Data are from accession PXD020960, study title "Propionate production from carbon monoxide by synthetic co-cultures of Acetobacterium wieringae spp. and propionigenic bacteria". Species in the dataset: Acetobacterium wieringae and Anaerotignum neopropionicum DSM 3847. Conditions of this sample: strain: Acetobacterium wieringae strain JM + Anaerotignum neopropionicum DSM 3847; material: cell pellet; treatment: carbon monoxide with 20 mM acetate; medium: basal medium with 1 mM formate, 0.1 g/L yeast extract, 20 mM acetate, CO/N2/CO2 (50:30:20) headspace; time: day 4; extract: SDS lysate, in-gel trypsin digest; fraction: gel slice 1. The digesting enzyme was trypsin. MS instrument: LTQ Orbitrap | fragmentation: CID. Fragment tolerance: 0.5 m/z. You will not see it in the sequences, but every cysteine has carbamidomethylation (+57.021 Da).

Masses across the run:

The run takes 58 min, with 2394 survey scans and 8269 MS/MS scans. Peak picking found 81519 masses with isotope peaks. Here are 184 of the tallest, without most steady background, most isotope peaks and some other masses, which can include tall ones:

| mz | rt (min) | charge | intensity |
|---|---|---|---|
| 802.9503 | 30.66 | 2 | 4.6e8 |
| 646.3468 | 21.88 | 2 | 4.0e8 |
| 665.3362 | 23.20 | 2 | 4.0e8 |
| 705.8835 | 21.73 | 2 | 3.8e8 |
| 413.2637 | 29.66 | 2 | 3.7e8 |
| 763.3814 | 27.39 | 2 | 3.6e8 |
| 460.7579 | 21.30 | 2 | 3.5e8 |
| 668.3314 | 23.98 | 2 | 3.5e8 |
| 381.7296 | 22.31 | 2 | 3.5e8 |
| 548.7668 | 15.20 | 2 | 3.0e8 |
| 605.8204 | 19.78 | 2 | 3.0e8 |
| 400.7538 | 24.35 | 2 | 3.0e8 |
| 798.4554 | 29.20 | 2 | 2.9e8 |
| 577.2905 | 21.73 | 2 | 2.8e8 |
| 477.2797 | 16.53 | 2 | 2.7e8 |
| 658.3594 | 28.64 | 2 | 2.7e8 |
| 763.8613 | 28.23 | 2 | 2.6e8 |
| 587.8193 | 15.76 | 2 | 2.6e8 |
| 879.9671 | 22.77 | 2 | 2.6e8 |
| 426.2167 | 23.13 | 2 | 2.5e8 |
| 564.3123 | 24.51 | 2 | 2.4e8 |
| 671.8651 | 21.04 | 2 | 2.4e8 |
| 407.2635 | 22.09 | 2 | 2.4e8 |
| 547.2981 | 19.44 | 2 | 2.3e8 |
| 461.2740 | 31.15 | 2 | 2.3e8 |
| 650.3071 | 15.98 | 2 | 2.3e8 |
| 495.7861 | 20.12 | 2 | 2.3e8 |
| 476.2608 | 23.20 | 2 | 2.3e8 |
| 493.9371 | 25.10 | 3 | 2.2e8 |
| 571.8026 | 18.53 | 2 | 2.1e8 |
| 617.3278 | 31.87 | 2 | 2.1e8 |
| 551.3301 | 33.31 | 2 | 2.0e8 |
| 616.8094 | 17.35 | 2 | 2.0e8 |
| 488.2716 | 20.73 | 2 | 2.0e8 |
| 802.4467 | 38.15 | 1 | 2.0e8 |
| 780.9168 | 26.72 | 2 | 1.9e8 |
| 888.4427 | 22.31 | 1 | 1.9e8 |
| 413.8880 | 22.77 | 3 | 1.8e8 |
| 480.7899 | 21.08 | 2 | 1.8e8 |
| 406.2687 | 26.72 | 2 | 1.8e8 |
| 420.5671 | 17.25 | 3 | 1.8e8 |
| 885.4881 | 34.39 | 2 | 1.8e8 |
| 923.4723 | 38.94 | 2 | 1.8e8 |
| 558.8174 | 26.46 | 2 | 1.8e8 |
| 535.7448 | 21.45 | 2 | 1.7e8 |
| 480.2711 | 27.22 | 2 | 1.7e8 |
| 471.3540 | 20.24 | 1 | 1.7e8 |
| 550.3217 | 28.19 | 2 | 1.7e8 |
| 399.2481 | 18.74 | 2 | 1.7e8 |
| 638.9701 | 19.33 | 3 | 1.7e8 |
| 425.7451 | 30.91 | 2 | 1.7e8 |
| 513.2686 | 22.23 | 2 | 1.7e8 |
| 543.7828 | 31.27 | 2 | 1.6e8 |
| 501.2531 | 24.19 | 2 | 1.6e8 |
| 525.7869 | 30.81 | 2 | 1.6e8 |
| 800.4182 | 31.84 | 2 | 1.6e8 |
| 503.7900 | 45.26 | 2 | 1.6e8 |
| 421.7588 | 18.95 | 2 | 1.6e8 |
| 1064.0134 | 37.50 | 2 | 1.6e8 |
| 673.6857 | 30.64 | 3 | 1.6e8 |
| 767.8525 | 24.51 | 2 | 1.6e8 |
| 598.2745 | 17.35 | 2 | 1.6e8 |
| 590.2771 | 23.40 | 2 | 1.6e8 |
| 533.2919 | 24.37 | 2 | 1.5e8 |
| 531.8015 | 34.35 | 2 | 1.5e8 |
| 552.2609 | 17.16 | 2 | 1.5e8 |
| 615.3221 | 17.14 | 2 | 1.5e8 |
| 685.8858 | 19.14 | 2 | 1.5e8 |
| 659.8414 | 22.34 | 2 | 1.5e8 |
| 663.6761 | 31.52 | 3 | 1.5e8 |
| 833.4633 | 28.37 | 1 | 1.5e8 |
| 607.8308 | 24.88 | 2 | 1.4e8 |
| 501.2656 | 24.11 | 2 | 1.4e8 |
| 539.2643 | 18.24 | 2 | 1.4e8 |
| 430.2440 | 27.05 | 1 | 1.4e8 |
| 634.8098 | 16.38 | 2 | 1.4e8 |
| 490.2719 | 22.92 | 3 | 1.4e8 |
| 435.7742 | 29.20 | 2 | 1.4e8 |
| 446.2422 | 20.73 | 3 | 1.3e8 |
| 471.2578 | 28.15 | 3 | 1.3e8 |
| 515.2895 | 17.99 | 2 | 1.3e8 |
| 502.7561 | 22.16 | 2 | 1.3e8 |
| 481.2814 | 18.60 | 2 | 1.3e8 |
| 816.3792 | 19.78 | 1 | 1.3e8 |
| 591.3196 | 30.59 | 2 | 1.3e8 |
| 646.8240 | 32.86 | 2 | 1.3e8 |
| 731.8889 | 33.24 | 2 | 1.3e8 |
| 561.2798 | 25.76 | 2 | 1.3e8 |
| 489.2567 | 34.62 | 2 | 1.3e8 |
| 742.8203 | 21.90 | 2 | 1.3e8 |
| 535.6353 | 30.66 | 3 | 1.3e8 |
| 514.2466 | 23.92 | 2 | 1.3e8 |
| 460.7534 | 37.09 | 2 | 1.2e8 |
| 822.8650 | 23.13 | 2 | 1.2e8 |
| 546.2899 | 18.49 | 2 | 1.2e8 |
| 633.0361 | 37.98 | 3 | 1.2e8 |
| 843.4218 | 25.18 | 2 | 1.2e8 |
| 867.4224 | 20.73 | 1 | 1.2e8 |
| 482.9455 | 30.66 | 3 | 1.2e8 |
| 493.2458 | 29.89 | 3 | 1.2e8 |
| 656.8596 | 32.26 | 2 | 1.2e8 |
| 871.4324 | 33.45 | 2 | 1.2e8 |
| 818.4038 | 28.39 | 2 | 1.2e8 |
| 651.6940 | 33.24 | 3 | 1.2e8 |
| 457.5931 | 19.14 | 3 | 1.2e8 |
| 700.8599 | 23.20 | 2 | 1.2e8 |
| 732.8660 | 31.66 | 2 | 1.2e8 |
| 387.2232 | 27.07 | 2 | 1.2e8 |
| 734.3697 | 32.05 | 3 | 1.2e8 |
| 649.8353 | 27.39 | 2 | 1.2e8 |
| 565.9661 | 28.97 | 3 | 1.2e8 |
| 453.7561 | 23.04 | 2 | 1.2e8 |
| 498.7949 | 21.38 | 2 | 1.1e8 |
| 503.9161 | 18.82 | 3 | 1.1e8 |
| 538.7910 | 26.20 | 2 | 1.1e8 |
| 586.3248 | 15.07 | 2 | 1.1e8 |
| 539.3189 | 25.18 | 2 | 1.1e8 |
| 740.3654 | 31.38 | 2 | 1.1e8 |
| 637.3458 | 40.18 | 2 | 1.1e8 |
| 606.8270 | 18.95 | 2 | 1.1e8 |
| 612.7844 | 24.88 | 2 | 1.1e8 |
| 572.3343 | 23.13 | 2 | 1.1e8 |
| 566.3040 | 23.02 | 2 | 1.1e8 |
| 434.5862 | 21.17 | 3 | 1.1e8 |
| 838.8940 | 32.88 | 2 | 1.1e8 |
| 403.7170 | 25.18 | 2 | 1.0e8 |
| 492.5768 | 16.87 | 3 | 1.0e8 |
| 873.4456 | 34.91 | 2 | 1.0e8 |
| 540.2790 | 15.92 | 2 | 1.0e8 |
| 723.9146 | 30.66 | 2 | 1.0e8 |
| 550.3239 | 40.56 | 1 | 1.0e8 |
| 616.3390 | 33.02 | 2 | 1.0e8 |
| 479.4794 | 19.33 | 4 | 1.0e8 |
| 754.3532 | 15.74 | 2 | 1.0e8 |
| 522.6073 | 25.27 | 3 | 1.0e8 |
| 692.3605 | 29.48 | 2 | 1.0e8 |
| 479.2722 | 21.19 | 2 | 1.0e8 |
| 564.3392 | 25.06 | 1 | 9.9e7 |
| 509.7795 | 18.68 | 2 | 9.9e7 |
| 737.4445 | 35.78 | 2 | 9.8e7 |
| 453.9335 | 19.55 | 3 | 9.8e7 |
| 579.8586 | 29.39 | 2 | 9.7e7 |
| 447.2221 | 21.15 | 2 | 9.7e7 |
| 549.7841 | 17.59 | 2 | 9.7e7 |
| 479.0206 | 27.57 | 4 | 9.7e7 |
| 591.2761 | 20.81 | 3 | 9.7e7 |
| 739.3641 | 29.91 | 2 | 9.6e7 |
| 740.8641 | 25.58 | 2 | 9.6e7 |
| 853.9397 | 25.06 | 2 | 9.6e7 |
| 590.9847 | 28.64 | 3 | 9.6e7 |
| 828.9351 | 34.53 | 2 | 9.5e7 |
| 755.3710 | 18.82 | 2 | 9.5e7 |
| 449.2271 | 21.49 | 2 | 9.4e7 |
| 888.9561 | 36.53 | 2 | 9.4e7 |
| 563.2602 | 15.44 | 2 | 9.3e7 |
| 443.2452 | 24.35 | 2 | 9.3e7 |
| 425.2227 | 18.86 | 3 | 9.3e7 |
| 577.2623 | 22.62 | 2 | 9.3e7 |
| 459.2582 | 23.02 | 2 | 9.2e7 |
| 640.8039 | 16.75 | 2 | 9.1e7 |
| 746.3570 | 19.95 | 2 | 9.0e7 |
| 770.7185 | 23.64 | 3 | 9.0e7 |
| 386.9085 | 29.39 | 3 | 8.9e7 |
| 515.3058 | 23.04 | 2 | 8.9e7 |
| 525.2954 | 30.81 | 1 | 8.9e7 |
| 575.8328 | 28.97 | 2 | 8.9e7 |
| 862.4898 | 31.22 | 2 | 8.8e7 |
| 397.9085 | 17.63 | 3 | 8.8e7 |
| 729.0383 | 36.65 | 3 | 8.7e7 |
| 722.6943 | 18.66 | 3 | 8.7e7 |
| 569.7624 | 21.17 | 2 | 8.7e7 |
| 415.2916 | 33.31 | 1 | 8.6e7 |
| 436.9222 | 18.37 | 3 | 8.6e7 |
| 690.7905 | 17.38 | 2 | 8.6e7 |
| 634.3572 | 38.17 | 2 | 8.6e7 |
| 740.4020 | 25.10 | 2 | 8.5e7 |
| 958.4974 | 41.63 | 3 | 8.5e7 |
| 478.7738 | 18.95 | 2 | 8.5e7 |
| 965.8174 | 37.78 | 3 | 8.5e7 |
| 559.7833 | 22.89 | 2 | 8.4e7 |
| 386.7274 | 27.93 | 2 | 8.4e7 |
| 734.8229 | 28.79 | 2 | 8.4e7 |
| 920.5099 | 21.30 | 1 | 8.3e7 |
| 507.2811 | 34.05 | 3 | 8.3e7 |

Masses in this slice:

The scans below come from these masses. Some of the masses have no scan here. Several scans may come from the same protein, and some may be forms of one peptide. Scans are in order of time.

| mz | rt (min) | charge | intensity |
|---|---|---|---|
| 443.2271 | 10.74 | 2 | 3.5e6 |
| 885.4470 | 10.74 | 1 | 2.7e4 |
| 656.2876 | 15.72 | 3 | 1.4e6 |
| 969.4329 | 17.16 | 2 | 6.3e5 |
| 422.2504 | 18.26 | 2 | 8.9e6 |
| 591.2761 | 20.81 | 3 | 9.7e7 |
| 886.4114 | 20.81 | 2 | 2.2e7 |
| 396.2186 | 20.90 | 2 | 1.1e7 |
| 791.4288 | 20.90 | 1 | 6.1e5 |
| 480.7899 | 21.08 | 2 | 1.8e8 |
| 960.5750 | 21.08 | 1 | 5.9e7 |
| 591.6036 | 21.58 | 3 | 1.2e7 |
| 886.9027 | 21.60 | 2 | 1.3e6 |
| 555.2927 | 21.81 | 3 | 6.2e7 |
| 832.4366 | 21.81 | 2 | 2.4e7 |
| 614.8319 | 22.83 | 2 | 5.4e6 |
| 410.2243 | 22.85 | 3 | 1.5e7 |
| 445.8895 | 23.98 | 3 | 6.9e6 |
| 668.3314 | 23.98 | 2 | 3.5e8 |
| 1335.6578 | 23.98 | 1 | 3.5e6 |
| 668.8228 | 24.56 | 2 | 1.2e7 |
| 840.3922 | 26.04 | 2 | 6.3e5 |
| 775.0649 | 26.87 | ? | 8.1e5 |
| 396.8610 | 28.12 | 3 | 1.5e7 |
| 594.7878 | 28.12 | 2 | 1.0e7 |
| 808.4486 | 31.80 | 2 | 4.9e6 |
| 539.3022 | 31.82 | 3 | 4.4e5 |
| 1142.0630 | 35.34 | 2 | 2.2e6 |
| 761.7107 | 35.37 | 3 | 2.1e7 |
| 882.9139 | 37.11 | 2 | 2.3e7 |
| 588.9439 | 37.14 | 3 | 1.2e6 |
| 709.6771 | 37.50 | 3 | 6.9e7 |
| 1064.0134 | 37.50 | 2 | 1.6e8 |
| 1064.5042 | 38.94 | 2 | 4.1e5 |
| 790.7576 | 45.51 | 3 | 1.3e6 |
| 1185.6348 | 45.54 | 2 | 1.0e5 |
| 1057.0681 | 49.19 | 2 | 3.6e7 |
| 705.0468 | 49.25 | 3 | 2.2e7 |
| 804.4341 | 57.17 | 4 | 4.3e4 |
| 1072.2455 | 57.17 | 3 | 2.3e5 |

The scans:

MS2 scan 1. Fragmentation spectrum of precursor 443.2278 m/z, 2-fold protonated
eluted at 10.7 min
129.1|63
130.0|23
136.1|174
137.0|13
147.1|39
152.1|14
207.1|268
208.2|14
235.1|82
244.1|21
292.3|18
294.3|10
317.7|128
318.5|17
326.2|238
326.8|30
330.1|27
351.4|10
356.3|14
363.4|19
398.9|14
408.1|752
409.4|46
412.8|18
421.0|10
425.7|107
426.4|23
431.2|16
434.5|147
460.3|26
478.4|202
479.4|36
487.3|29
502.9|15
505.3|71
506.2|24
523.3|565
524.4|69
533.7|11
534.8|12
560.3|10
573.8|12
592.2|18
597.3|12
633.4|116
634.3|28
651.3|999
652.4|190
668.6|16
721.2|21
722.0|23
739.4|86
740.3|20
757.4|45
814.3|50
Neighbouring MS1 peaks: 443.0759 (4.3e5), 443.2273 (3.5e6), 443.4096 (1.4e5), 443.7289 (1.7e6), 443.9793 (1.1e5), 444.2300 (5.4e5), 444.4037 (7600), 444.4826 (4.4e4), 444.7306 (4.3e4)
ID: AYKDGGFK - 0.99
Peak labels: y6 651.3, y4 408.1, y5 523.3, a2 207.1, y6(2+) 326.2, b4 478.4, y6 M+1 652.4, immonium Y 136.1, precursor-18(2+) 434.5, y6-18 633.4, b7 739.4, b2 235.1, y5-18 505.3, y5 M+1 524.4, y1-18 129.1, y7 814.3, y1 147.1, b4 M+1 479.4, b4-18 460.3, b7 M+1 740.3

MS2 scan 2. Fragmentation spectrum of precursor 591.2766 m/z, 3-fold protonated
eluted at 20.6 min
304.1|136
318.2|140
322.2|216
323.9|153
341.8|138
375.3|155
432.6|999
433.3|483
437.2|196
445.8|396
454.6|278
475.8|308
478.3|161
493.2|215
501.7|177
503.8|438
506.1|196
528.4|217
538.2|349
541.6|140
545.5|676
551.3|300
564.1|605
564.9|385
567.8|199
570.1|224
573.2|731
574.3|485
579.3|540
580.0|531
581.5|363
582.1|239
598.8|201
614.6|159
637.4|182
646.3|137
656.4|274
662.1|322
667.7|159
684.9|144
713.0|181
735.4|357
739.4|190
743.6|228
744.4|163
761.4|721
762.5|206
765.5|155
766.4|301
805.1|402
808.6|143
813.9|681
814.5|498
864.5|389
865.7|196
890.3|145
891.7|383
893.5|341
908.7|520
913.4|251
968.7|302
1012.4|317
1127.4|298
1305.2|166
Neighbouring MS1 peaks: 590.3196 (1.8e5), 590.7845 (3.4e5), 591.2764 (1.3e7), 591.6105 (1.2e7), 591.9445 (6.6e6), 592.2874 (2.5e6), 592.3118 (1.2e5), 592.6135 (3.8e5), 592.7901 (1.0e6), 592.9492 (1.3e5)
ID: VKDGGDYEFDTINGNK - 0.90
Peak labels: y4 or b8(2+) 432.6, y7 761.4, y5 545.5, b10(2+) 564.1, y8 908.7, b8 864.5, b7 735.4, y7-18 743.6, y5-17 528.4, y7 M+1 762.5, b8 M+1 865.7, b11(2+) 614.6, y6(2+) 323.9, y3 318.2, y6 646.3

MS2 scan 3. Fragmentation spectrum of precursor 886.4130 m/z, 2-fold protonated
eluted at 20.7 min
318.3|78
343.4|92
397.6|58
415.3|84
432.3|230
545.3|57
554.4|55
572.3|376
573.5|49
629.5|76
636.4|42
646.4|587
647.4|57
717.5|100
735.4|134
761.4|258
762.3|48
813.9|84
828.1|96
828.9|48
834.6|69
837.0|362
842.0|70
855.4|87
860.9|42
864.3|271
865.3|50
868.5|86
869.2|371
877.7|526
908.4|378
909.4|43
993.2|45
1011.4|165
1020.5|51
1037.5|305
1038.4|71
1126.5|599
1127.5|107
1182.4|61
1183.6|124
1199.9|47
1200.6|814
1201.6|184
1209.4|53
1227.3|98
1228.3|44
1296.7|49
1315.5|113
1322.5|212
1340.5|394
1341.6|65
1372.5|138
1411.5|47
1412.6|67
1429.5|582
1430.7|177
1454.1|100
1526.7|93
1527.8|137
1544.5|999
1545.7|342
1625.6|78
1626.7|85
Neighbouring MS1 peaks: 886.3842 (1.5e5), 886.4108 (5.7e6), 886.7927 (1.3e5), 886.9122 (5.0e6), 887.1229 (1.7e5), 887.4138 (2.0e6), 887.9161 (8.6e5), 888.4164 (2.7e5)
The same neutral mass as scan 2, in a different charge state and at about the same time. The peaks in common include that scan's b7, b8, y3, y5, y6, y7 and y8.
ID: VKDGGDYEFDTINGNK - 0.99
Peak labels: y14 1544.5, y10 1200.6, b10 1126.5, y6 646.4, y13 1429.5, precursor-18(2+) 877.7, b12 1340.5, y8 908.4, b6 572.3, y15(2+) 837.0, y9 1037.5, b8 864.3, y7 761.4, y4 432.3, b12-18 1322.5, y10 M+1 1201.6, y13 M+1 1430.7, b9 1011.4, y12 1372.5, b7 735.4, y10-17 1183.6, y11 1315.5, b10 M+1 1127.5, b7-18 717.5, b11 1227.3, y15-18(2+) 828.1, y14-18 1526.7, b3 343.4, b15 M+1 1626.7, y4-17 415.3, y3 318.3, b15 1625.6, y6-17 629.5, y9 M+1 1038.4, y13-17 1412.6, b12 M+1 1341.6, y10-18 1182.4, y5 545.3, y6 M+1 647.4, b6-18 554.4, b11-18 1209.4, y9-17 1020.5, b8 M+1 865.3, b6 M+1 573.5, y7 M+1 762.3, y13-18 1411.5, b9-18 993.2, b11 M+1 1228.3, y8 M+1 909.4

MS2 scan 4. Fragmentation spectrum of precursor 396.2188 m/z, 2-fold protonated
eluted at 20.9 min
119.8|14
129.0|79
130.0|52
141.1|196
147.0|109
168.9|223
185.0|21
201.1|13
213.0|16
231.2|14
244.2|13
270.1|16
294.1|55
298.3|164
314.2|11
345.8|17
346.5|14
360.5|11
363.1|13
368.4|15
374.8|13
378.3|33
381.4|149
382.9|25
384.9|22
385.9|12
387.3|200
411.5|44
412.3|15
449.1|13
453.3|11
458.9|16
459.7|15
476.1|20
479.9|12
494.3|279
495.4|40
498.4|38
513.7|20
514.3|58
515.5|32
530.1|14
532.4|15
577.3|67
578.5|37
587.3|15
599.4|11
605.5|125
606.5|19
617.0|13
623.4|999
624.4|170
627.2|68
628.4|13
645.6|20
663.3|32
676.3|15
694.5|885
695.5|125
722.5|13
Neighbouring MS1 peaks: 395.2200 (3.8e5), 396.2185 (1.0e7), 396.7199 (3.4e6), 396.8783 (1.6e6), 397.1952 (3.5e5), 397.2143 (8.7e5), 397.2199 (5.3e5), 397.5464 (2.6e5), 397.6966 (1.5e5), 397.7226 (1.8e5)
ID: PAELSFK - 0.99
Peak labels: y5 623.4, y6 694.5, y4 494.3, b2 168.9, precursor-18(2+) 387.3, a2 141.1, y5 M+1 624.4, b3 298.3, y3 381.4, y5-18 605.5, y6 M+1 695.5, y1 147.0, y2 294.1, b4 411.5, y4 M+1 495.4, b5 498.4, y5-18 M+1 606.5, b4 M+1 412.3

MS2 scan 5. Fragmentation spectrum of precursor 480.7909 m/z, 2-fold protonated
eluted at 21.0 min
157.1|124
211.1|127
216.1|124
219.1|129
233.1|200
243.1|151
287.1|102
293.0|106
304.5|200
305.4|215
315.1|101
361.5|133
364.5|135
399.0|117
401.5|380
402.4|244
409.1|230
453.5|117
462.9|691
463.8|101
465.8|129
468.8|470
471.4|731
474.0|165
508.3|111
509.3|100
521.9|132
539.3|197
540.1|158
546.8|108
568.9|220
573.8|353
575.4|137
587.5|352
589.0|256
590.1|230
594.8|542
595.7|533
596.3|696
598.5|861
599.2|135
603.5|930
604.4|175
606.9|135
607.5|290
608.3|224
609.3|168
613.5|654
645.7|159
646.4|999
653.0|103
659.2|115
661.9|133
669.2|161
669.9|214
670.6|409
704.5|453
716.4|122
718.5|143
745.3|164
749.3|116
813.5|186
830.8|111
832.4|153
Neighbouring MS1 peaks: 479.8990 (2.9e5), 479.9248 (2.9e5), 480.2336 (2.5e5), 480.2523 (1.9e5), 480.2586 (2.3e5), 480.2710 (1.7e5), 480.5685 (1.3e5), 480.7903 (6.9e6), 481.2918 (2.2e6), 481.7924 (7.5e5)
ID: SGAVATLTIK - 0.99
Peak labels: y6 646.4, precursor-18(2+) 471.4, y7 745.3, y5 575.4, b3 216.1, a4 287.1, b4 315.1

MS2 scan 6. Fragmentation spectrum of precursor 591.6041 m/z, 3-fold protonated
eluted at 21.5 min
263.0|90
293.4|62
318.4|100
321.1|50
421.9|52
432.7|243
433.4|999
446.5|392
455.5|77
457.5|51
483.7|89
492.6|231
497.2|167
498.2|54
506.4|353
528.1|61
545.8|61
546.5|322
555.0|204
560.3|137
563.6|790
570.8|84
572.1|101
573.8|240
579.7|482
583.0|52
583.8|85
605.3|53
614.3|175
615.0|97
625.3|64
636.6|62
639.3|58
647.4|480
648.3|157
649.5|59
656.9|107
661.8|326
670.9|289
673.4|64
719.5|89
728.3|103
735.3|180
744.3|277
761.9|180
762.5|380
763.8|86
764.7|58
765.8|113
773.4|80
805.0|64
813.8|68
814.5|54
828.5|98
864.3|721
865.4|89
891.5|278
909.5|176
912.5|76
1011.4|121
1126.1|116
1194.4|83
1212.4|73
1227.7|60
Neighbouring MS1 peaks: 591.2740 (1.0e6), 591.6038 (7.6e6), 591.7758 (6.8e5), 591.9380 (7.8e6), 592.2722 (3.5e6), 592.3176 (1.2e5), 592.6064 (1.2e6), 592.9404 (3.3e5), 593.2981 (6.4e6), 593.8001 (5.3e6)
Relative to scan 3, this peptide measures about 0.98 Da heavier. Shared peaks include scan 3's b7, b8, b9, b11 and y3.
ID: VKDGGDYEFDTIN(deam)GNK - 0.95
Peak labels: y4 433.4, b10(2+) 563.6, b8 864.3, y6 647.4, y8-18(2+) 446.5, y7 762.5, b9(2+) 506.4, b12-18(2+) 661.8, y5 546.5, b12(2+) 670.9, y7-18 744.3, b8(2+) 432.7, b7 735.3, y8 909.5, b11(2+) 614.3, b9-18(2+) 497.2, y6 M+1 648.3, b9 1011.4, b13(2+) 728.3, y3 318.4, y15-18(2+) 828.5, b13-18(2+) 719.5, b8 M+1 865.4, y14(2+) 773.4, y8(2+) 455.5, b15(2+) 813.8, b15-18(2+) 805.0, b11 1227.7, b11-18(2+) 605.3, b5 457.5

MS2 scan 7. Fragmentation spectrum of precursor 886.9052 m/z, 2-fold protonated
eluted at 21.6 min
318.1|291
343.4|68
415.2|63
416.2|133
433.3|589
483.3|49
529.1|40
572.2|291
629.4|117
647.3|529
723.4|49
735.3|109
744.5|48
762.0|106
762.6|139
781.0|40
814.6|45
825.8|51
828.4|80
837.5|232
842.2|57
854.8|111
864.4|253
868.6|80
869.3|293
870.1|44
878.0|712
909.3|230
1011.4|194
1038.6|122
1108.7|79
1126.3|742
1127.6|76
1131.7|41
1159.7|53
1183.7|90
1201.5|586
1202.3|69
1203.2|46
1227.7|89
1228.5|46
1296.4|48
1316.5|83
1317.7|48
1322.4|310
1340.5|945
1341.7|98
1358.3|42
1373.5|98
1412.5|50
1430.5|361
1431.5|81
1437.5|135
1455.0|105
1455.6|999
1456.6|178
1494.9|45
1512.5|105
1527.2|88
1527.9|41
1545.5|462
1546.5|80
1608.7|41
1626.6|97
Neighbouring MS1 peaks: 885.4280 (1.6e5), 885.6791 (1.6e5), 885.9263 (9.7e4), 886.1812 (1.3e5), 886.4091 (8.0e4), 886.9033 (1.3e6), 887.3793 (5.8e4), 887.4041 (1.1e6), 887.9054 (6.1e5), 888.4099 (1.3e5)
Same neutral mass as scan 6, at another charge and at about the same time. Recurring here: scan 6's b7, b8, b9, y3, y4, y6 and y8.
ID: VKDGGDYEFDTIN(deam)GNK - 0.95
Peak labels: b13 1455.6, b12 1340.5, b10 1126.3, precursor-18(2+) 878.0, y4 433.3, y10 1201.5, y6 647.3, y14 1545.5, y13 1430.5, y3 318.1, b6 572.2, b8 864.4, y15(2+) 837.5, y8 909.3, b9 1011.4, b13 M+1 1456.6, b13-18 1437.5, y9 1038.6, b7 735.3, b14 1512.5, y12 1373.5, b15 1626.6, y11 1316.5, y13 M+1 1431.5, y14 M+1 1546.5, y15-18(2+) 828.4, y10 M+1 1202.3, y4-18 415.2, y13-18 1412.5, y11 M+1 1317.7, b15-18 1608.7

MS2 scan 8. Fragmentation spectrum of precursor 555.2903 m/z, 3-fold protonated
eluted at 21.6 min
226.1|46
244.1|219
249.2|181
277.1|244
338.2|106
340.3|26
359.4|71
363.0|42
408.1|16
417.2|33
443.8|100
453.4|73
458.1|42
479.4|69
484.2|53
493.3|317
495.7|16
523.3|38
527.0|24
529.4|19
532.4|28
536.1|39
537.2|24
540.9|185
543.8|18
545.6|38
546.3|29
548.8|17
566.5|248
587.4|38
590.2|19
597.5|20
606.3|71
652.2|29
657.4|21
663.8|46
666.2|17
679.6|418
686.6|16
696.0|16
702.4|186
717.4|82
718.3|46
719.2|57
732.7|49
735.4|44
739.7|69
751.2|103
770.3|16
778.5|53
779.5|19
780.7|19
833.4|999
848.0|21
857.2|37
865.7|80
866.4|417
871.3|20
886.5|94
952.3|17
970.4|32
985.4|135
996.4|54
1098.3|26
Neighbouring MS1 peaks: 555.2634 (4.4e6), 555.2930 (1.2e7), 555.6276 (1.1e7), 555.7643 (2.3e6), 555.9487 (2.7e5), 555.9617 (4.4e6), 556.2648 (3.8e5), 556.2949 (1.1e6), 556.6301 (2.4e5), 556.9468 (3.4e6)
ID: TVKAEQNDVIIDYR - 0.90
Peak labels: y5 679.6, b9(2+) 493.3, y4 566.5, b10-18(2+) 540.9, b9 985.4, y2 338.2, b8(2+) 443.8, b8 886.5, y3 453.4, y6 778.5, y12(2+) 732.7, y5(2+) 340.3, b6 657.4, y6 M+1 779.5

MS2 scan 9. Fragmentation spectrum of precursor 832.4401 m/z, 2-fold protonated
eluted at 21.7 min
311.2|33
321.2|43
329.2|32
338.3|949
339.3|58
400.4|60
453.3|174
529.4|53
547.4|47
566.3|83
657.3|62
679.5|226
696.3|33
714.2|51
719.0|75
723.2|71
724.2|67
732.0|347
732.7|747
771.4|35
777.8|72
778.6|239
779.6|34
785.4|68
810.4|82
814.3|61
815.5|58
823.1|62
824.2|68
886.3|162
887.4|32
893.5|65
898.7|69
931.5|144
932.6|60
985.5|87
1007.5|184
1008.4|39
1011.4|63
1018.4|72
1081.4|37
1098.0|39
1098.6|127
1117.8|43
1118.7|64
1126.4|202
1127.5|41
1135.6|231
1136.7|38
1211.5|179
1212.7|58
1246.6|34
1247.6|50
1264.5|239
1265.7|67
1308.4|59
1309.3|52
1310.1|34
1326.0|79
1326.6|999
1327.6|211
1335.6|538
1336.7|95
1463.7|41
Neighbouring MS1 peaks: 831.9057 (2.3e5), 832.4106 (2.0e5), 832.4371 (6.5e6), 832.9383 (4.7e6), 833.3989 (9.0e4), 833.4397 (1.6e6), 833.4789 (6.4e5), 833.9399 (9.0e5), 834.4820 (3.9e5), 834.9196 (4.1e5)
The same neutral mass as scan 8, at another charge and at about the same time. The peaks in common include scan 8's b8, b9, y2, y3, y4, y5, y6 and y12(2+).
ID: TVKAEQNDVIIDYR - 0.99
Peak labels: b12 1326.6, y2 338.3, y12(2+) 732.7, y11 1335.6, y6 778.6, y10 1264.5, y9 1135.6, y5 679.5, b12 M+1 1327.6, y8 1007.5, b11 1211.5, y3 453.3, b8 886.3, b10 1098.6, y11 M+1 1336.7, b9 985.5, y4 566.3, y7 893.5, y9-17 1118.7, b6 657.3, b4 400.4, b5 529.4, y10-17 1247.6, y2-17 321.2, y12 1463.7, y8 M+1 1008.4, y9 M+1 1136.7, b10-17 1081.4, b7 771.4, y6 M+1 779.6, y10-18 1246.6, b3-18 311.2, b8 M+1 887.4, b3 329.2

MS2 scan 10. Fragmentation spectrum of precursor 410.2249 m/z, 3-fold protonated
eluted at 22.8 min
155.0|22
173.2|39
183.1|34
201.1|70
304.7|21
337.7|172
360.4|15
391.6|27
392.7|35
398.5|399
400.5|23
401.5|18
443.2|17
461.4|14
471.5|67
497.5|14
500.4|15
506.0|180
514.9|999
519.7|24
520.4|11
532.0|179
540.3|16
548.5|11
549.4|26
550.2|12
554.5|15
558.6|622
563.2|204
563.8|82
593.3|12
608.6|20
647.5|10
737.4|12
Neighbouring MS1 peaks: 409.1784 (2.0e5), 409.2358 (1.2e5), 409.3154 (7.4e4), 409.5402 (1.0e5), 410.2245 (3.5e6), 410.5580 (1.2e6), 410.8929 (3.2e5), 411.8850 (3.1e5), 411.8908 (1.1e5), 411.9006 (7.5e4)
ID: LSSGFEFSKVK - 0.99
Peak labels: y9(2+) 514.9, y10(2+) 558.6, y9-18(2+) 506.0, y9-18(3+) 337.7, b2 201.1, y8(2+) 471.5, b2-18 183.1, y10-18(2+) 549.4, y5(2+) 304.7, y5 608.6

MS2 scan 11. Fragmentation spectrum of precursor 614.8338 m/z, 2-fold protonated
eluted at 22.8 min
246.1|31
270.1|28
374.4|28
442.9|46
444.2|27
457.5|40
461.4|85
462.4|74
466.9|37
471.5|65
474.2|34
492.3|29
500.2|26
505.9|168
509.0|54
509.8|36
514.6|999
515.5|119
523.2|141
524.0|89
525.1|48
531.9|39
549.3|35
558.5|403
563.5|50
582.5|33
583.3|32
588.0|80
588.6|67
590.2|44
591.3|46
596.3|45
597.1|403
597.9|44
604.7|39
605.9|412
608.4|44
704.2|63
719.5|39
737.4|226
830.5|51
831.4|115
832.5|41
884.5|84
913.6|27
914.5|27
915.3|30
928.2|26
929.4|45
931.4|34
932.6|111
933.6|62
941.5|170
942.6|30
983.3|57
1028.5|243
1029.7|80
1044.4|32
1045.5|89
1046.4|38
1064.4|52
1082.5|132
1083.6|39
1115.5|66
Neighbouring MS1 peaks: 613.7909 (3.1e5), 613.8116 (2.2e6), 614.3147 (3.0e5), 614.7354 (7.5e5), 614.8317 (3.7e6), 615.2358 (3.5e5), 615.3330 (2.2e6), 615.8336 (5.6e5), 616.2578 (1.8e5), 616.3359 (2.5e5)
Same neutral mass as scan 10, in a different charge state and at about the same time. Shared peaks include that scan's y5, y9(2+) and y10(2+).
ID: LSSGFEFSKVK - 0.99
Peak labels: y9(2+) 514.6, precursor-18(2+) 605.9, y10(2+) 558.5, y9 1028.5, y6 737.4, y8 941.5, y9-18(2+) 505.9, b10 1082.5, y4 461.4, y7 884.5, y9 M+1 1029.7, y10 1115.5, b10-18 1064.4, y5-17 591.3, y5 608.4, b10 M+1 1083.6, b5-18 474.2, y2 246.1, y8 M+1 942.6, b5 492.3, b3-18 270.1

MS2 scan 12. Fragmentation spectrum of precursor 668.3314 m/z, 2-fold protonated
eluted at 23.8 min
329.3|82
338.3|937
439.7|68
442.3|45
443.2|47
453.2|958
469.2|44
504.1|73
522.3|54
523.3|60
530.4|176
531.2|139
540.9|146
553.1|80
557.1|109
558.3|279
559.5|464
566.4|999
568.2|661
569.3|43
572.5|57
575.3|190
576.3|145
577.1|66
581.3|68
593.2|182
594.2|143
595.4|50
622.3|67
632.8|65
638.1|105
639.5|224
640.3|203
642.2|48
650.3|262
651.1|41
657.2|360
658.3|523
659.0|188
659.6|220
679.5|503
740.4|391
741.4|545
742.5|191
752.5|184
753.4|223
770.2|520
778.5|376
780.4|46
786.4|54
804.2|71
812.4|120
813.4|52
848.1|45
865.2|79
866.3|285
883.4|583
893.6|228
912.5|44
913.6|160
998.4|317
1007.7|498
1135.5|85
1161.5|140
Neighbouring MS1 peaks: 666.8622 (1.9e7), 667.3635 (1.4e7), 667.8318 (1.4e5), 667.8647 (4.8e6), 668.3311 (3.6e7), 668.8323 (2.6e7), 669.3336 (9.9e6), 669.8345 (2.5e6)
Compared with scan 8, the neutral mass is about 328.20 Da lighter. The peaks in common include that scan's y2, y3, y4, y5 and y6. Shifted by that mass, divided by the ion's charge: scan 8's b6 to 329.3 (b3 here), b8 to 558.3 (b5 here), b9 to 657.2 (b6 here), y12(2+) to 568.2 (y9(2+) here).
ID: AEQNDVIIDYR - 0.99
Peak labels: y4 566.4, y3 453.2, y2 338.3, y9(2+) 568.2, b8 883.4, b7 770.2, y5 679.5, y8 1007.7, y6 778.5, b6 657.2, b9 998.4, b5 558.3, y7 893.6, b7-17 753.4, precursor-18(2+) 659.6, b7-18 752.5, b10 1161.5, y9 1135.5, b3 329.3, y10(2+) 632.8, b4 443.2

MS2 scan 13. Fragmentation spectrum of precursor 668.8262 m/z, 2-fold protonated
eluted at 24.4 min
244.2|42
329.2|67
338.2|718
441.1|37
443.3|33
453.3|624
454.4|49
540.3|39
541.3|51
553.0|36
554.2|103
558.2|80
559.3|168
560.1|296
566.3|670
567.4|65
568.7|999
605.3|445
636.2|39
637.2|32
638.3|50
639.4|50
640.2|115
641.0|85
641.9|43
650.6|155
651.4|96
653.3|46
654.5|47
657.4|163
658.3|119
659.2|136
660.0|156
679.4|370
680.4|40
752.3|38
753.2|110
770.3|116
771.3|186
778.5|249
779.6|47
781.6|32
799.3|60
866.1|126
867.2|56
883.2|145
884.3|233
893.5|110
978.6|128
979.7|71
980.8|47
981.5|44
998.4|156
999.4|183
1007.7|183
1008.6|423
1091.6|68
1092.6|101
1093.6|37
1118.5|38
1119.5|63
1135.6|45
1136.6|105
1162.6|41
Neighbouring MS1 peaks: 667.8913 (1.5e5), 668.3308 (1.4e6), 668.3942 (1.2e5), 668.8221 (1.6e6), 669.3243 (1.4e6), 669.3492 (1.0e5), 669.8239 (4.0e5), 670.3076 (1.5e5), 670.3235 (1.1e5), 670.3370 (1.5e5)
Relative to scan 12, this peptide measures about 0.99 Da heavier. Recurring here: that scan's b3, y2, y3, y4, y5, y6, y7 and y9(2+).
ID: AEQN(deam)DVIIDYR - 0.95
Peak labels: y9(2+) 568.7, y2 338.2, y4 566.3, y3 453.3, y8 1008.6, y5 679.4, y6 778.5, b7 771.3, b9 999.4, b5 559.3, precursor-18(2+) 660.0, b6-18 640.2, y7 893.5, y9 1136.6, b3 329.2, y4 M+1 567.4, y9-17 1119.5, b5-18 541.3, y3 M+1 454.4, y6 M+1 779.6, b9-18 981.5, b10 1162.6, y5 M+1 680.4, y9-18 1118.5

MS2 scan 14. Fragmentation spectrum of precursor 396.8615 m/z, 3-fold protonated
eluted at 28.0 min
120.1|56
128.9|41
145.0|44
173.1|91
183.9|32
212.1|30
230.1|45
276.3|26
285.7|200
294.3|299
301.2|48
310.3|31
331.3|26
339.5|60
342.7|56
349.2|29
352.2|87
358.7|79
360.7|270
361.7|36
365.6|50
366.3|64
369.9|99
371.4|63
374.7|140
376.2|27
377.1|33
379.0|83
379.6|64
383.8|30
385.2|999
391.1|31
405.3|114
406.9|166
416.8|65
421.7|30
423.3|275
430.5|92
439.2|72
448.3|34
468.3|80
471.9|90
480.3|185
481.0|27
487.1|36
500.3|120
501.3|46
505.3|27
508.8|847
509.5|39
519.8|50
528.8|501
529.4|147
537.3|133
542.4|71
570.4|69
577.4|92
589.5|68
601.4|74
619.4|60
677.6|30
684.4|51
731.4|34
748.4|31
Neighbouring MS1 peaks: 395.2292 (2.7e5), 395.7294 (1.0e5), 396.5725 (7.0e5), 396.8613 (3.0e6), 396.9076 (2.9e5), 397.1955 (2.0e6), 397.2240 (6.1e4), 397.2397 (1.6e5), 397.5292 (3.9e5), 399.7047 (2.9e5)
ID: DGGFKNFEFK - 0.99
Peak labels: y8(2+) 508.8, y2 294.3, y3 423.3, y4(2+) 285.7, y7(2+) 480.3, y6(2+) 406.9, b7-18(2+) 374.7, y9(2+) 537.3, y3-18 405.3, b2 173.1, y4 570.4, b6 619.4, immonium F 120.1, y5 684.4, b3 230.1, b4 377.1, b6(2+) 310.3, b5 505.3

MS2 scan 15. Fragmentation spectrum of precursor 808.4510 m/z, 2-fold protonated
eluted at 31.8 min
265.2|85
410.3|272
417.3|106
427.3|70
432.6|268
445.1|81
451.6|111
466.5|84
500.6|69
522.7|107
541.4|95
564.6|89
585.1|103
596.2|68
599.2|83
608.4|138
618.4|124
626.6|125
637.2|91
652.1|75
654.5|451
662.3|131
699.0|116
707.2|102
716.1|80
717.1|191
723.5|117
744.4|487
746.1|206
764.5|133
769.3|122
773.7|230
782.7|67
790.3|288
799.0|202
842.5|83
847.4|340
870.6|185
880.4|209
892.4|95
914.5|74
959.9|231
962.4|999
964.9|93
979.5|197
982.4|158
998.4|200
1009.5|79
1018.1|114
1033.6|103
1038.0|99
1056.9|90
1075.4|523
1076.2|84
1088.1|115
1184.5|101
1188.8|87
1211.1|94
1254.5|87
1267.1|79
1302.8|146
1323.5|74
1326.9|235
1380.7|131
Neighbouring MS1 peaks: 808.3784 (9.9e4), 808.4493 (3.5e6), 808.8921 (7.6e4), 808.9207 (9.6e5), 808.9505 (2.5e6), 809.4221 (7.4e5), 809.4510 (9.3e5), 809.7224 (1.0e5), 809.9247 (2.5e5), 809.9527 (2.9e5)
ID: ALEGGLLDTQSVTIAK - 0.99
Peak labels: y9 962.4, y10 1075.4, b7 654.5, y8 847.4, y7 746.1, b10 998.4, b9 870.6, y13 1302.8, b14-18 1380.7, y6 618.4, b8 769.3, b12 1184.5, b6 541.4, y11 1188.8, y13(2+) 652.1

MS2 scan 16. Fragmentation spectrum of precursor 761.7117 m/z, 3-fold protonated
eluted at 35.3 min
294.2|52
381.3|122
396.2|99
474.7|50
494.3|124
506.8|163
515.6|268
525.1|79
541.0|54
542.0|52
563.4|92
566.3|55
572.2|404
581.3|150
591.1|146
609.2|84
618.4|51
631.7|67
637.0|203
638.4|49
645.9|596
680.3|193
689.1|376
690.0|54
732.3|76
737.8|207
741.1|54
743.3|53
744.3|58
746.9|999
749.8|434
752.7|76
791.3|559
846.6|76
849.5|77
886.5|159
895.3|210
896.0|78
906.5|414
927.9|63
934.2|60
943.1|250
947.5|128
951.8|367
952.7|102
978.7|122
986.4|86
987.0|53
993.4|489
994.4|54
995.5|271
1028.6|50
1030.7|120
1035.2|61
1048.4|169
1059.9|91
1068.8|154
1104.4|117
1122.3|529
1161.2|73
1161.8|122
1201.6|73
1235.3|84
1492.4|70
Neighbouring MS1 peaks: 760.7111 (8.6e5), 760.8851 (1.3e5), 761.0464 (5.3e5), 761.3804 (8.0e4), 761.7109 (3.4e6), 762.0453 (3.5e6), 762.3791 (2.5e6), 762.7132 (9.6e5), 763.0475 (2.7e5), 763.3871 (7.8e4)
Compared with scan 4, this peptide measures about 1491.69 Da heavier. Shared peaks include scan 4's y2, y3 and y4.
ID: RVFDDVNTTLESDPAELSFK - 0.99
Peak labels: b13(2+) 746.9, b11(2+) 645.9, y7 791.3, y10 1122.3, y9 993.4, y8 906.5, b10-18(2+) 572.2, b12(2+) 689.1, b17(2+) 951.8, b18(2+) 995.5, b17-18(2+) 943.1, b16(2+) 895.3, b13-18(2+) 737.8, b11-18(2+) 637.0, b12-18(2+) 680.3, b9 1048.4, b16-18(2+) 886.5, b19(2+) 1068.8, b10(2+) 581.3, b8 947.5, y4 494.3, y3 381.3, y10-18 1104.4, y7(2+) 396.2, b19-18(2+) 1059.9, b18-18(2+) 986.4, y11-18(2+) 609.2, b6 732.3, b7 846.6, b13 1492.4, y9 M+1 994.4, y2 294.2, y11(2+) 618.4

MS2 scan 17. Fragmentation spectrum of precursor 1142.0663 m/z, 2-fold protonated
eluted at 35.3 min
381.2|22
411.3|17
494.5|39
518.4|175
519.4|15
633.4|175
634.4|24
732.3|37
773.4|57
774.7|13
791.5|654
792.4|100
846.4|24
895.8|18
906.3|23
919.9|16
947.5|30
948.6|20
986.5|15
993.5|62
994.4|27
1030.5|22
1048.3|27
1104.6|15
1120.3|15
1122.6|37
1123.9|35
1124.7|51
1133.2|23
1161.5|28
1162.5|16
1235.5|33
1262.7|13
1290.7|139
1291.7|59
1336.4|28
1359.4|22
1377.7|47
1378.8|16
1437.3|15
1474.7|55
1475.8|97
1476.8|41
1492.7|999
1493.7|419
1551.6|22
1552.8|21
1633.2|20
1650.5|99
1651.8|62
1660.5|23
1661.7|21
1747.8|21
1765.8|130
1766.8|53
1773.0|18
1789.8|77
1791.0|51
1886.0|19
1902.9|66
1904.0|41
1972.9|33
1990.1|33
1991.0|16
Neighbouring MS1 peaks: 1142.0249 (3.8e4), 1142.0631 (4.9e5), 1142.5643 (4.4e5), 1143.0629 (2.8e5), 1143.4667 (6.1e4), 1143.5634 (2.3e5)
The same neutral mass as scan 16, in a different charge state and at about the same time. Recurring here: that scan's b7, b8, b13, y3, y4, y7, y9 and y10.
ID: RVFDDVNTTLESDPAELSFK - 0.99
Peak labels: b13 1492.7, y7 791.5, b13 M+1 1493.7, b5 633.4, b4 518.4, b11 1290.7, y16 1765.8, y7 M+1 792.4, b13-17 1475.8, b16 1789.8, b17 1902.9, y9 993.5, b11 M+1 1291.7, y7-18 773.4, b13-18 1474.7, y16 M+1 1766.8, b16 M+1 1791.0, b12 1377.7, b17 M+1 1904.0, b13-17 M+1 1476.8, y4 494.5, y10 1122.6, b6 732.3, b18-17 1972.9, y11 1235.5, b18 1990.1, b8 947.5, b10 1161.5, y9 M+1 994.4, b5 M+1 634.4, b7 846.4, precursor-18(2+) 1133.2, b9-18 1030.5, y3 381.2, b8 M+1 948.6, b17-17 1886.0, b18 M+1 1991.0, b12 M+1 1378.8, b10 M+1 1162.5, y10-18 1104.6, b4 M+1 519.4

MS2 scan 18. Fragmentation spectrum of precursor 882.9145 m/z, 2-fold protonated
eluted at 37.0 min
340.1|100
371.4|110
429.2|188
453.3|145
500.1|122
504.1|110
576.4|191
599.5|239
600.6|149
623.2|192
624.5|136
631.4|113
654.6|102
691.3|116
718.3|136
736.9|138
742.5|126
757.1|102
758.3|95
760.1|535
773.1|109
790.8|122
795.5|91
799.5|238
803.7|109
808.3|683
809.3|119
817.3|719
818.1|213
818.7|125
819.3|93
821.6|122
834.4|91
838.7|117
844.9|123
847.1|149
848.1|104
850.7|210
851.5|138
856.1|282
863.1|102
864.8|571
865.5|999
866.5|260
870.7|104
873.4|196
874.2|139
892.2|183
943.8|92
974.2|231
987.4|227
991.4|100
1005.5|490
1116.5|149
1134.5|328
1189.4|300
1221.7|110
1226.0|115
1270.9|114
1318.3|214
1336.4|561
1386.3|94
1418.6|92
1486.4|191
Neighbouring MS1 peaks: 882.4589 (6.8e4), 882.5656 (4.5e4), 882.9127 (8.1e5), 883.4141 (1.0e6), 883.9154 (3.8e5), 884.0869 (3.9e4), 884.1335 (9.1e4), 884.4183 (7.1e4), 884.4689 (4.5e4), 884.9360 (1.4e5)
ID: VFDDVNTTLESDPAEL - 0.90
Peak labels: b12 1336.4, y7 760.1, b9 1005.5, b10 1134.5, y11 1189.4, y9 974.2, b9-18 987.4, y8 873.4, b5 576.4, y4 429.2, b8 892.2, b10-18 1116.5, y6 631.4

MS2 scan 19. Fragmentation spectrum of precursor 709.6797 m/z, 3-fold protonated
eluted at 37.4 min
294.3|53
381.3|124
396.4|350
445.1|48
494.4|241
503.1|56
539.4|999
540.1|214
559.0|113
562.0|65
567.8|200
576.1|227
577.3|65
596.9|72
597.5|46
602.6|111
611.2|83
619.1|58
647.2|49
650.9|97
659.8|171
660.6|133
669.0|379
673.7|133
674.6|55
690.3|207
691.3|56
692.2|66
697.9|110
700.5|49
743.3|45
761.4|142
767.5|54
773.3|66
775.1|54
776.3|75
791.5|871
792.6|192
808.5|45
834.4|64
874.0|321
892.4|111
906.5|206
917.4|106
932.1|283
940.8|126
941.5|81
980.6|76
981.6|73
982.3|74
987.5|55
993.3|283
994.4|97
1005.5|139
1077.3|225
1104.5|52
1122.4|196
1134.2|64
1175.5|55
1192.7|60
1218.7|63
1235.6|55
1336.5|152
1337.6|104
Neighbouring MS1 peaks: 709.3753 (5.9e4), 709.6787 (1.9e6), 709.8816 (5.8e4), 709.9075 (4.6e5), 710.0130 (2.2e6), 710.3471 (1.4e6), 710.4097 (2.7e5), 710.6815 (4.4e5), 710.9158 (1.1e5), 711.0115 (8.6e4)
Compared with scan 16, this peptide measures about 156.10 Da lighter. Recurring here: scan 16's y2, y3, y7, y8, y9 and y10. Moved by the same mass, divided by the ion's charge: scan 16's b6 to 576.1 (b5 here), b7 to 690.3 (b6 here), b9 to 892.4 (b8 here), b11(2+) to 567.8 (b10(2+) here), b12(2+) to 611.2 (b11(2+) here).
ID: VFDDVNTTLESDPAELSFK - 0.99
Peak labels: y7 791.5, y12(2+) or b12(2+) 669.0, y7(2+) or b7(2+) 396.4, b16(2+) 874.0, y9 993.3, y17-18(2+) 932.1, y4 or b9-18(2+) 494.4, b5 576.1, b6 690.3, y8 906.5, b10(2+) 567.8, y10 1122.4, y7 M+1 792.6, b12-18(2+) or y12-18(2+) 659.8, b12 or y12 1336.5, b9 1005.5, y17(2+) 940.8, y3 381.3, b8 892.4, b17(2+) 917.4, y9 M+1 994.4, b11(2+) 611.2, y14(2+) 776.3, y10(2+) 562.0, b6 M+1 691.3, b9-18 987.5, y11 1235.6, y2 294.3, y10-18 1104.5, b15-18(2+) 808.5

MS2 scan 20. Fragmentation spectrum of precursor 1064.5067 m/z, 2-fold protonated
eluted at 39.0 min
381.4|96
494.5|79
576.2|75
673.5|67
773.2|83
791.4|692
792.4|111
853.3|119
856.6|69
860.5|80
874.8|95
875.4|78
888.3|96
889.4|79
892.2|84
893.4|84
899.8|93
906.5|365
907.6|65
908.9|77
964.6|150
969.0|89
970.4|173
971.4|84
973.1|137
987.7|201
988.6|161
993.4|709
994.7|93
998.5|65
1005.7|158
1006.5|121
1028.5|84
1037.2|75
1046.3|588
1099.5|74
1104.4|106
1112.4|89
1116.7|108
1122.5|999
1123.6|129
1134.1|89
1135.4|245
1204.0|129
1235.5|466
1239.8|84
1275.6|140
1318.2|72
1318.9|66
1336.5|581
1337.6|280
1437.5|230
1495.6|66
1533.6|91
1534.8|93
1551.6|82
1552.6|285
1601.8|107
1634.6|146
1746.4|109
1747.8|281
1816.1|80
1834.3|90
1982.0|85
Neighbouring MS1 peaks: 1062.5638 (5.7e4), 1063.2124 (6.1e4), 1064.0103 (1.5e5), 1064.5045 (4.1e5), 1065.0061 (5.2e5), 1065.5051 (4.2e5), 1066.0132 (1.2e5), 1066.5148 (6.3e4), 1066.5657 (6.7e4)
Relative to scan 19, the neutral mass is about 0.98 Da heavier. Recurring here: scan 19's b5, y3, y7, y8, y9, y10 and y11.
ID: VFDDVN(deam)TTLESDPAELSFK - 0.98
Peak labels: y10 1122.5, y9 993.4, y7 791.4, y12 1336.5, y11 1235.5, y8 906.5, y14 1552.6, b16 1747.8, b10 1135.4, y13 1437.5, b15 1634.6, y10 M+1 1123.6, y3 381.4, y8-18 888.3, b18 1982.0, b8 893.4, y4 494.5, b8-18 875.4, b5 576.2, y8 M+1 907.6

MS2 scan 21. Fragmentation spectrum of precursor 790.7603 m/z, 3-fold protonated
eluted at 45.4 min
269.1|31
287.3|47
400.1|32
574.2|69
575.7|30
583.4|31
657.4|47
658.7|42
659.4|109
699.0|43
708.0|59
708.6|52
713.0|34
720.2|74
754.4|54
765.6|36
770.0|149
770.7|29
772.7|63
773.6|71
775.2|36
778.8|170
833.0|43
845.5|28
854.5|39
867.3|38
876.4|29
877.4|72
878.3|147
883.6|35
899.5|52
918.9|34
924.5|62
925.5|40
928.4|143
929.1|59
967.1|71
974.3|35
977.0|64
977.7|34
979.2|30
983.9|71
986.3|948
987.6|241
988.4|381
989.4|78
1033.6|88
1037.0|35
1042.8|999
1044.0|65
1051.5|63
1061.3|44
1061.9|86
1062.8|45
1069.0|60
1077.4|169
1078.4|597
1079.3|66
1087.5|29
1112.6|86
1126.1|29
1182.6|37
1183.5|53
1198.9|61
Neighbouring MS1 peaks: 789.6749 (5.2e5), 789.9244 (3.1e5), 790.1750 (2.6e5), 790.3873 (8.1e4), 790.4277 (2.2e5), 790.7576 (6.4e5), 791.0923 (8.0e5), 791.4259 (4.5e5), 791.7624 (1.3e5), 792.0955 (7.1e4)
ID: NTAIDTPIVITEAEAGLWAKEK - 0.90
Peak labels: y19(2+) 1042.8, y18(2+) 986.3, y20(2+) 1078.4, y16(2+) 878.3, y17(2+) 928.4, y19-18(2+) 1033.6, b21(2+) 1112.6, b3 287.3, b4 400.1, b3-18 269.1

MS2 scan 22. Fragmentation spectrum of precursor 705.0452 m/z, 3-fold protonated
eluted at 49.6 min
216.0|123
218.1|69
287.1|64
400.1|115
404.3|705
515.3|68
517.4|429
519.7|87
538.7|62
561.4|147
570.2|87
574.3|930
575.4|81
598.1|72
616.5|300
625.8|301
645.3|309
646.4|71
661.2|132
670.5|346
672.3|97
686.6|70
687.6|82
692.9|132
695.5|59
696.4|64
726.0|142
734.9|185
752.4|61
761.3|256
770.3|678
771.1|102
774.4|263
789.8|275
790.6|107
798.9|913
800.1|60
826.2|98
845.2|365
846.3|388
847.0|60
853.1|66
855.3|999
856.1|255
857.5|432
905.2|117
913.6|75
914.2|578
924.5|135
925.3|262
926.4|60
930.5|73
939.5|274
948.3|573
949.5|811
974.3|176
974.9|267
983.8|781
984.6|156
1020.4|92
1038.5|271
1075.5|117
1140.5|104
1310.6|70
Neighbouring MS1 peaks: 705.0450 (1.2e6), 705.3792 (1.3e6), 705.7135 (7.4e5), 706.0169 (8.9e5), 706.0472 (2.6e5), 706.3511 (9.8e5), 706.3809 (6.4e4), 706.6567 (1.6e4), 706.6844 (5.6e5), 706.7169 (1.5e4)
Against scan 21, the neutral mass is about 257.15 Da lighter. The peaks in common include scan 21's b3 and b4. Shifted by that mass, divided by the ion's charge: that scan's b21(2+) to 983.8 (b19(2+) here), y18(2+) to 857.5 (y16(2+) here), y19(2+) to 914.2 (y17(2+) here), y20(2+) to 949.5 (y18(2+) here).
ID: NTAIDTPIVITEAEAGLWAK - 0.99
Peak labels: b17(2+) 855.3, y5 574.3, b16(2+) 798.9, y18(2+) 949.5, b19(2+) 983.8, y3 404.3, b15(2+) 770.3, y17(2+) 914.2, b18(2+) 948.3, y16(2+) 857.5, y4 517.4, y8 845.2, b13(2+) 670.5, y6 645.3, b12-18(2+) 625.8, b6 616.5, b18-18(2+) 939.5, b10 1038.5, b19-18(2+) 974.9, y7 774.4, b9 925.3, b15-18(2+) 761.3, b14(2+) 734.9, y9 974.3, b11-18(2+) 561.4, b14-18(2+) 726.0, b2 216.0, y10 1075.5, b4 400.1, b8 826.2, b11(2+) 570.2, b10(2+) 519.7, y5 M+1 575.4, y6 M+1 646.4, y2 218.1, b5 515.3, b3 287.1, b7-17 696.4, y10(2+) 538.7, b9 M+1 926.4, b7-18 695.5

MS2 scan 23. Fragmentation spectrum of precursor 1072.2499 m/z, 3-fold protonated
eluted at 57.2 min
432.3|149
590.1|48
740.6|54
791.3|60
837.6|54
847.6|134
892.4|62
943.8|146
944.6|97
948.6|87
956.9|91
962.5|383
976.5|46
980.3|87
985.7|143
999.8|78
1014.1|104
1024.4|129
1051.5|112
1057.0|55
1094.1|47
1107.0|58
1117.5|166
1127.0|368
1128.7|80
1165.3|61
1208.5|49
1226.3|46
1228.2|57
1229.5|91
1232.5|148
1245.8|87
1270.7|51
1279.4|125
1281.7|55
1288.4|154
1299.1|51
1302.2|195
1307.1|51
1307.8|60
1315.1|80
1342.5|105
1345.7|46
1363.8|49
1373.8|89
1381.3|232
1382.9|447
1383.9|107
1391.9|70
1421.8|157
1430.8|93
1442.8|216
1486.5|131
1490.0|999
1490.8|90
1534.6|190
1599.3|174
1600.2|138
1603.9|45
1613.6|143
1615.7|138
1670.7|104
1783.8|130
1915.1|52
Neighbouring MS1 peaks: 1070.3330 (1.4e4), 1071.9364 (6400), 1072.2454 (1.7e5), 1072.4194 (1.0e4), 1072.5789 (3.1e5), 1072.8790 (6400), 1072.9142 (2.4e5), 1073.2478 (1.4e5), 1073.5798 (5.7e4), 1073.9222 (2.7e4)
ID: LQLVADPTFEGDVTLALEGGLLDTQSVTIAK - 0.90
Peak labels: y9 962.5, b22(2+) 1127.0, y27(2+) 1381.3, b28(2+) 1442.8, b30(2+) 1534.6, y28-18(2+) 1421.8, y25(2+) 1288.4, y4 432.3, b19(2+) or b9 985.7, y16 1615.7, y8 847.6, b17 1783.8, y25-18(2+) 1279.4, y21(2+) 1051.5, b16 1670.7, y9-18 944.6, y28(2+) 1430.8, b18(2+) or y19-17(2+) 956.9, y12 1245.8, b17(2+) 892.4, b25(2+) 1299.1, b24-18(2+) 1226.3, b19-18(2+) 976.5, y26(2+) 1345.7

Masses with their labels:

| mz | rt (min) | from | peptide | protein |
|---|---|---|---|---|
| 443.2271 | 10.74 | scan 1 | AYKDGGFK | Copper amine oxidase-like N-terminal domain-containing protein (A0A136WHZ4) |
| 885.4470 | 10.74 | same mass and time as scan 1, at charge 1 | AYKDGGFK | Copper amine oxidase-like N-terminal domain-containing protein (A0A136WHZ4) |
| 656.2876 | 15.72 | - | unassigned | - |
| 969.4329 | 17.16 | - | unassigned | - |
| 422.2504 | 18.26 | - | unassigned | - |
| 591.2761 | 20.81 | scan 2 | VKDGGDYEFDTINGNK | Copper amine oxidase-like N-terminal domain-containing protein (A0A136WHZ4) |
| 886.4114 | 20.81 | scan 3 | VKDGGDYEFDTINGNK | Copper amine oxidase-like N-terminal domain-containing protein (A0A136WHZ4) |
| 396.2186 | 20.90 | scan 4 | PAELSFK | Copper amine oxidase-like N-terminal domain-containing protein (A0A136WHZ4) |
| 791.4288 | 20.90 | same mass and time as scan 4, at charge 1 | PAELSFK | Copper amine oxidase-like N-terminal domain-containing protein (A0A136WHZ4) |
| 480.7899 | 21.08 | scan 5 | SGAVATLTIK | Copper amine oxidase-like N-terminal domain-containing protein (A0A136WHZ4) |
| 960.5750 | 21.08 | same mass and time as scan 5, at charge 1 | SGAVATLTIK | Copper amine oxidase-like N-terminal domain-containing protein (A0A136WHZ4) |
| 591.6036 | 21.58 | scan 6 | VKDGGDYEFDTIN(deam)GNK | Copper amine oxidase-like N-terminal domain-containing protein (A0A136WHZ4) |
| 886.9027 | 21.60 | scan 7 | VKDGGDYEFDTIN(deam)GNK | Copper amine oxidase-like N-terminal domain-containing protein (A0A136WHZ4) |
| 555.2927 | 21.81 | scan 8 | TVKAEQNDVIIDYR | Copper amine oxidase-like N-terminal domain-containing protein (A0A136WHZ4) |
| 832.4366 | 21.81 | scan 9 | TVKAEQNDVIIDYR | Copper amine oxidase-like N-terminal domain-containing protein (A0A136WHZ4) |
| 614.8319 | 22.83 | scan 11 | LSSGFEFSKVK | Copper amine oxidase-like N-terminal domain-containing protein (A0A136WHZ4) |
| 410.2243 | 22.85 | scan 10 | LSSGFEFSKVK | Copper amine oxidase-like N-terminal domain-containing protein (A0A136WHZ4) |
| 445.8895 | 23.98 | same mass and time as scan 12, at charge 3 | AEQNDVIIDYR | Copper amine oxidase-like N-terminal domain-containing protein (A0A136WHZ4) |
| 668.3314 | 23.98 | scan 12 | AEQNDVIIDYR | Copper amine oxidase-like N-terminal domain-containing protein (A0A136WHZ4) |
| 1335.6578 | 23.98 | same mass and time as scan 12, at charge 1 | AEQNDVIIDYR | Copper amine oxidase-like N-terminal domain-containing protein (A0A136WHZ4) |
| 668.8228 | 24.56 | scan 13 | AEQN(deam)DVIIDYR | Copper amine oxidase-like N-terminal domain-containing protein (A0A136WHZ4) |
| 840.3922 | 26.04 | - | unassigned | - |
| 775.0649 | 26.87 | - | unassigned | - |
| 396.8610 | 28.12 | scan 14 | DGGFKNFEFK | Copper amine oxidase-like N-terminal domain-containing protein (A0A136WHZ4) |
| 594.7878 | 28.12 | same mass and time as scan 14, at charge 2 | DGGFKNFEFK | Copper amine oxidase-like N-terminal domain-containing protein (A0A136WHZ4) |
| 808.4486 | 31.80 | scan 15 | ALEGGLLDTQSVTIAK | Copper amine oxidase-like N-terminal domain-containing protein (A0A136WHZ4) |
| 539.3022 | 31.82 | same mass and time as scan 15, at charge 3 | ALEGGLLDTQSVTIAK | Copper amine oxidase-like N-terminal domain-containing protein (A0A136WHZ4) |
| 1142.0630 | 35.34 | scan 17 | RVFDDVNTTLESDPAELSFK | Copper amine oxidase-like N-terminal domain-containing protein (A0A136WHZ4) |
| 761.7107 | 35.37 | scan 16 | RVFDDVNTTLESDPAELSFK | Copper amine oxidase-like N-terminal domain-containing protein (A0A136WHZ4) |
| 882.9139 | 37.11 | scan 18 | VFDDVNTTLESDPAEL | Copper amine oxidase-like N-terminal domain-containing protein (A0A136WHZ4) |
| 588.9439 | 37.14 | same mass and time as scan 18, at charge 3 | VFDDVNTTLESDPAEL | Copper amine oxidase-like N-terminal domain-containing protein (A0A136WHZ4) |
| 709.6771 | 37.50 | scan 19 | VFDDVNTTLESDPAELSFK | Copper amine oxidase-like N-terminal domain-containing protein (A0A136WHZ4) |
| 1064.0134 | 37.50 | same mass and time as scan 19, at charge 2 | VFDDVNTTLESDPAELSFK | Copper amine oxidase-like N-terminal domain-containing protein (A0A136WHZ4) |
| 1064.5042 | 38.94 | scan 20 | VFDDVN(deam)TTLESDPAELSFK | Copper amine oxidase-like N-terminal domain-containing protein (A0A136WHZ4) |
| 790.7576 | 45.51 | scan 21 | NTAIDTPIVITEAEAGLWAKEK | Copper amine oxidase-like N-terminal domain-containing protein (A0A136WHZ4) |
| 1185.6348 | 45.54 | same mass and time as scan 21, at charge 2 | NTAIDTPIVITEAEAGLWAKEK | Copper amine oxidase-like N-terminal domain-containing protein (A0A136WHZ4) |
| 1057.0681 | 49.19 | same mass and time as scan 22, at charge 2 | NTAIDTPIVITEAEAGLWAK | Copper amine oxidase-like N-terminal domain-containing protein (A0A136WHZ4) |
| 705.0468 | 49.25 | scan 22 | NTAIDTPIVITEAEAGLWAK | Copper amine oxidase-like N-terminal domain-containing protein (A0A136WHZ4) |
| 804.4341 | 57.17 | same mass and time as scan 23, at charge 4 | LQLVADPTFEGDVTLALEGGLLDTQSVTIAK | Copper amine oxidase-like N-terminal domain-containing protein (A0A136WHZ4) |
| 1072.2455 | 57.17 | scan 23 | LQLVADPTFEGDVTLALEGGLLDTQSVTIAK | Copper amine oxidase-like N-terminal domain-containing protein (A0A136WHZ4) |

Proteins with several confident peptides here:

- Scans 1, 2, 3, 4, 5, 6, 7, 8, 9, 10, 11, 12, 13, 14, 15, 16, 17, 18, 19, 20, 21, 22 and 23: 15 peptides of Copper amine oxidase-like N-terminal domain-containing protein (CLNEO_01590, A0A136WHZ4, Anaerotignum neopropionicum). These scans cover residues 254-278, 306-315, 437-449, 451-501 and 507-542 of its 802 residues.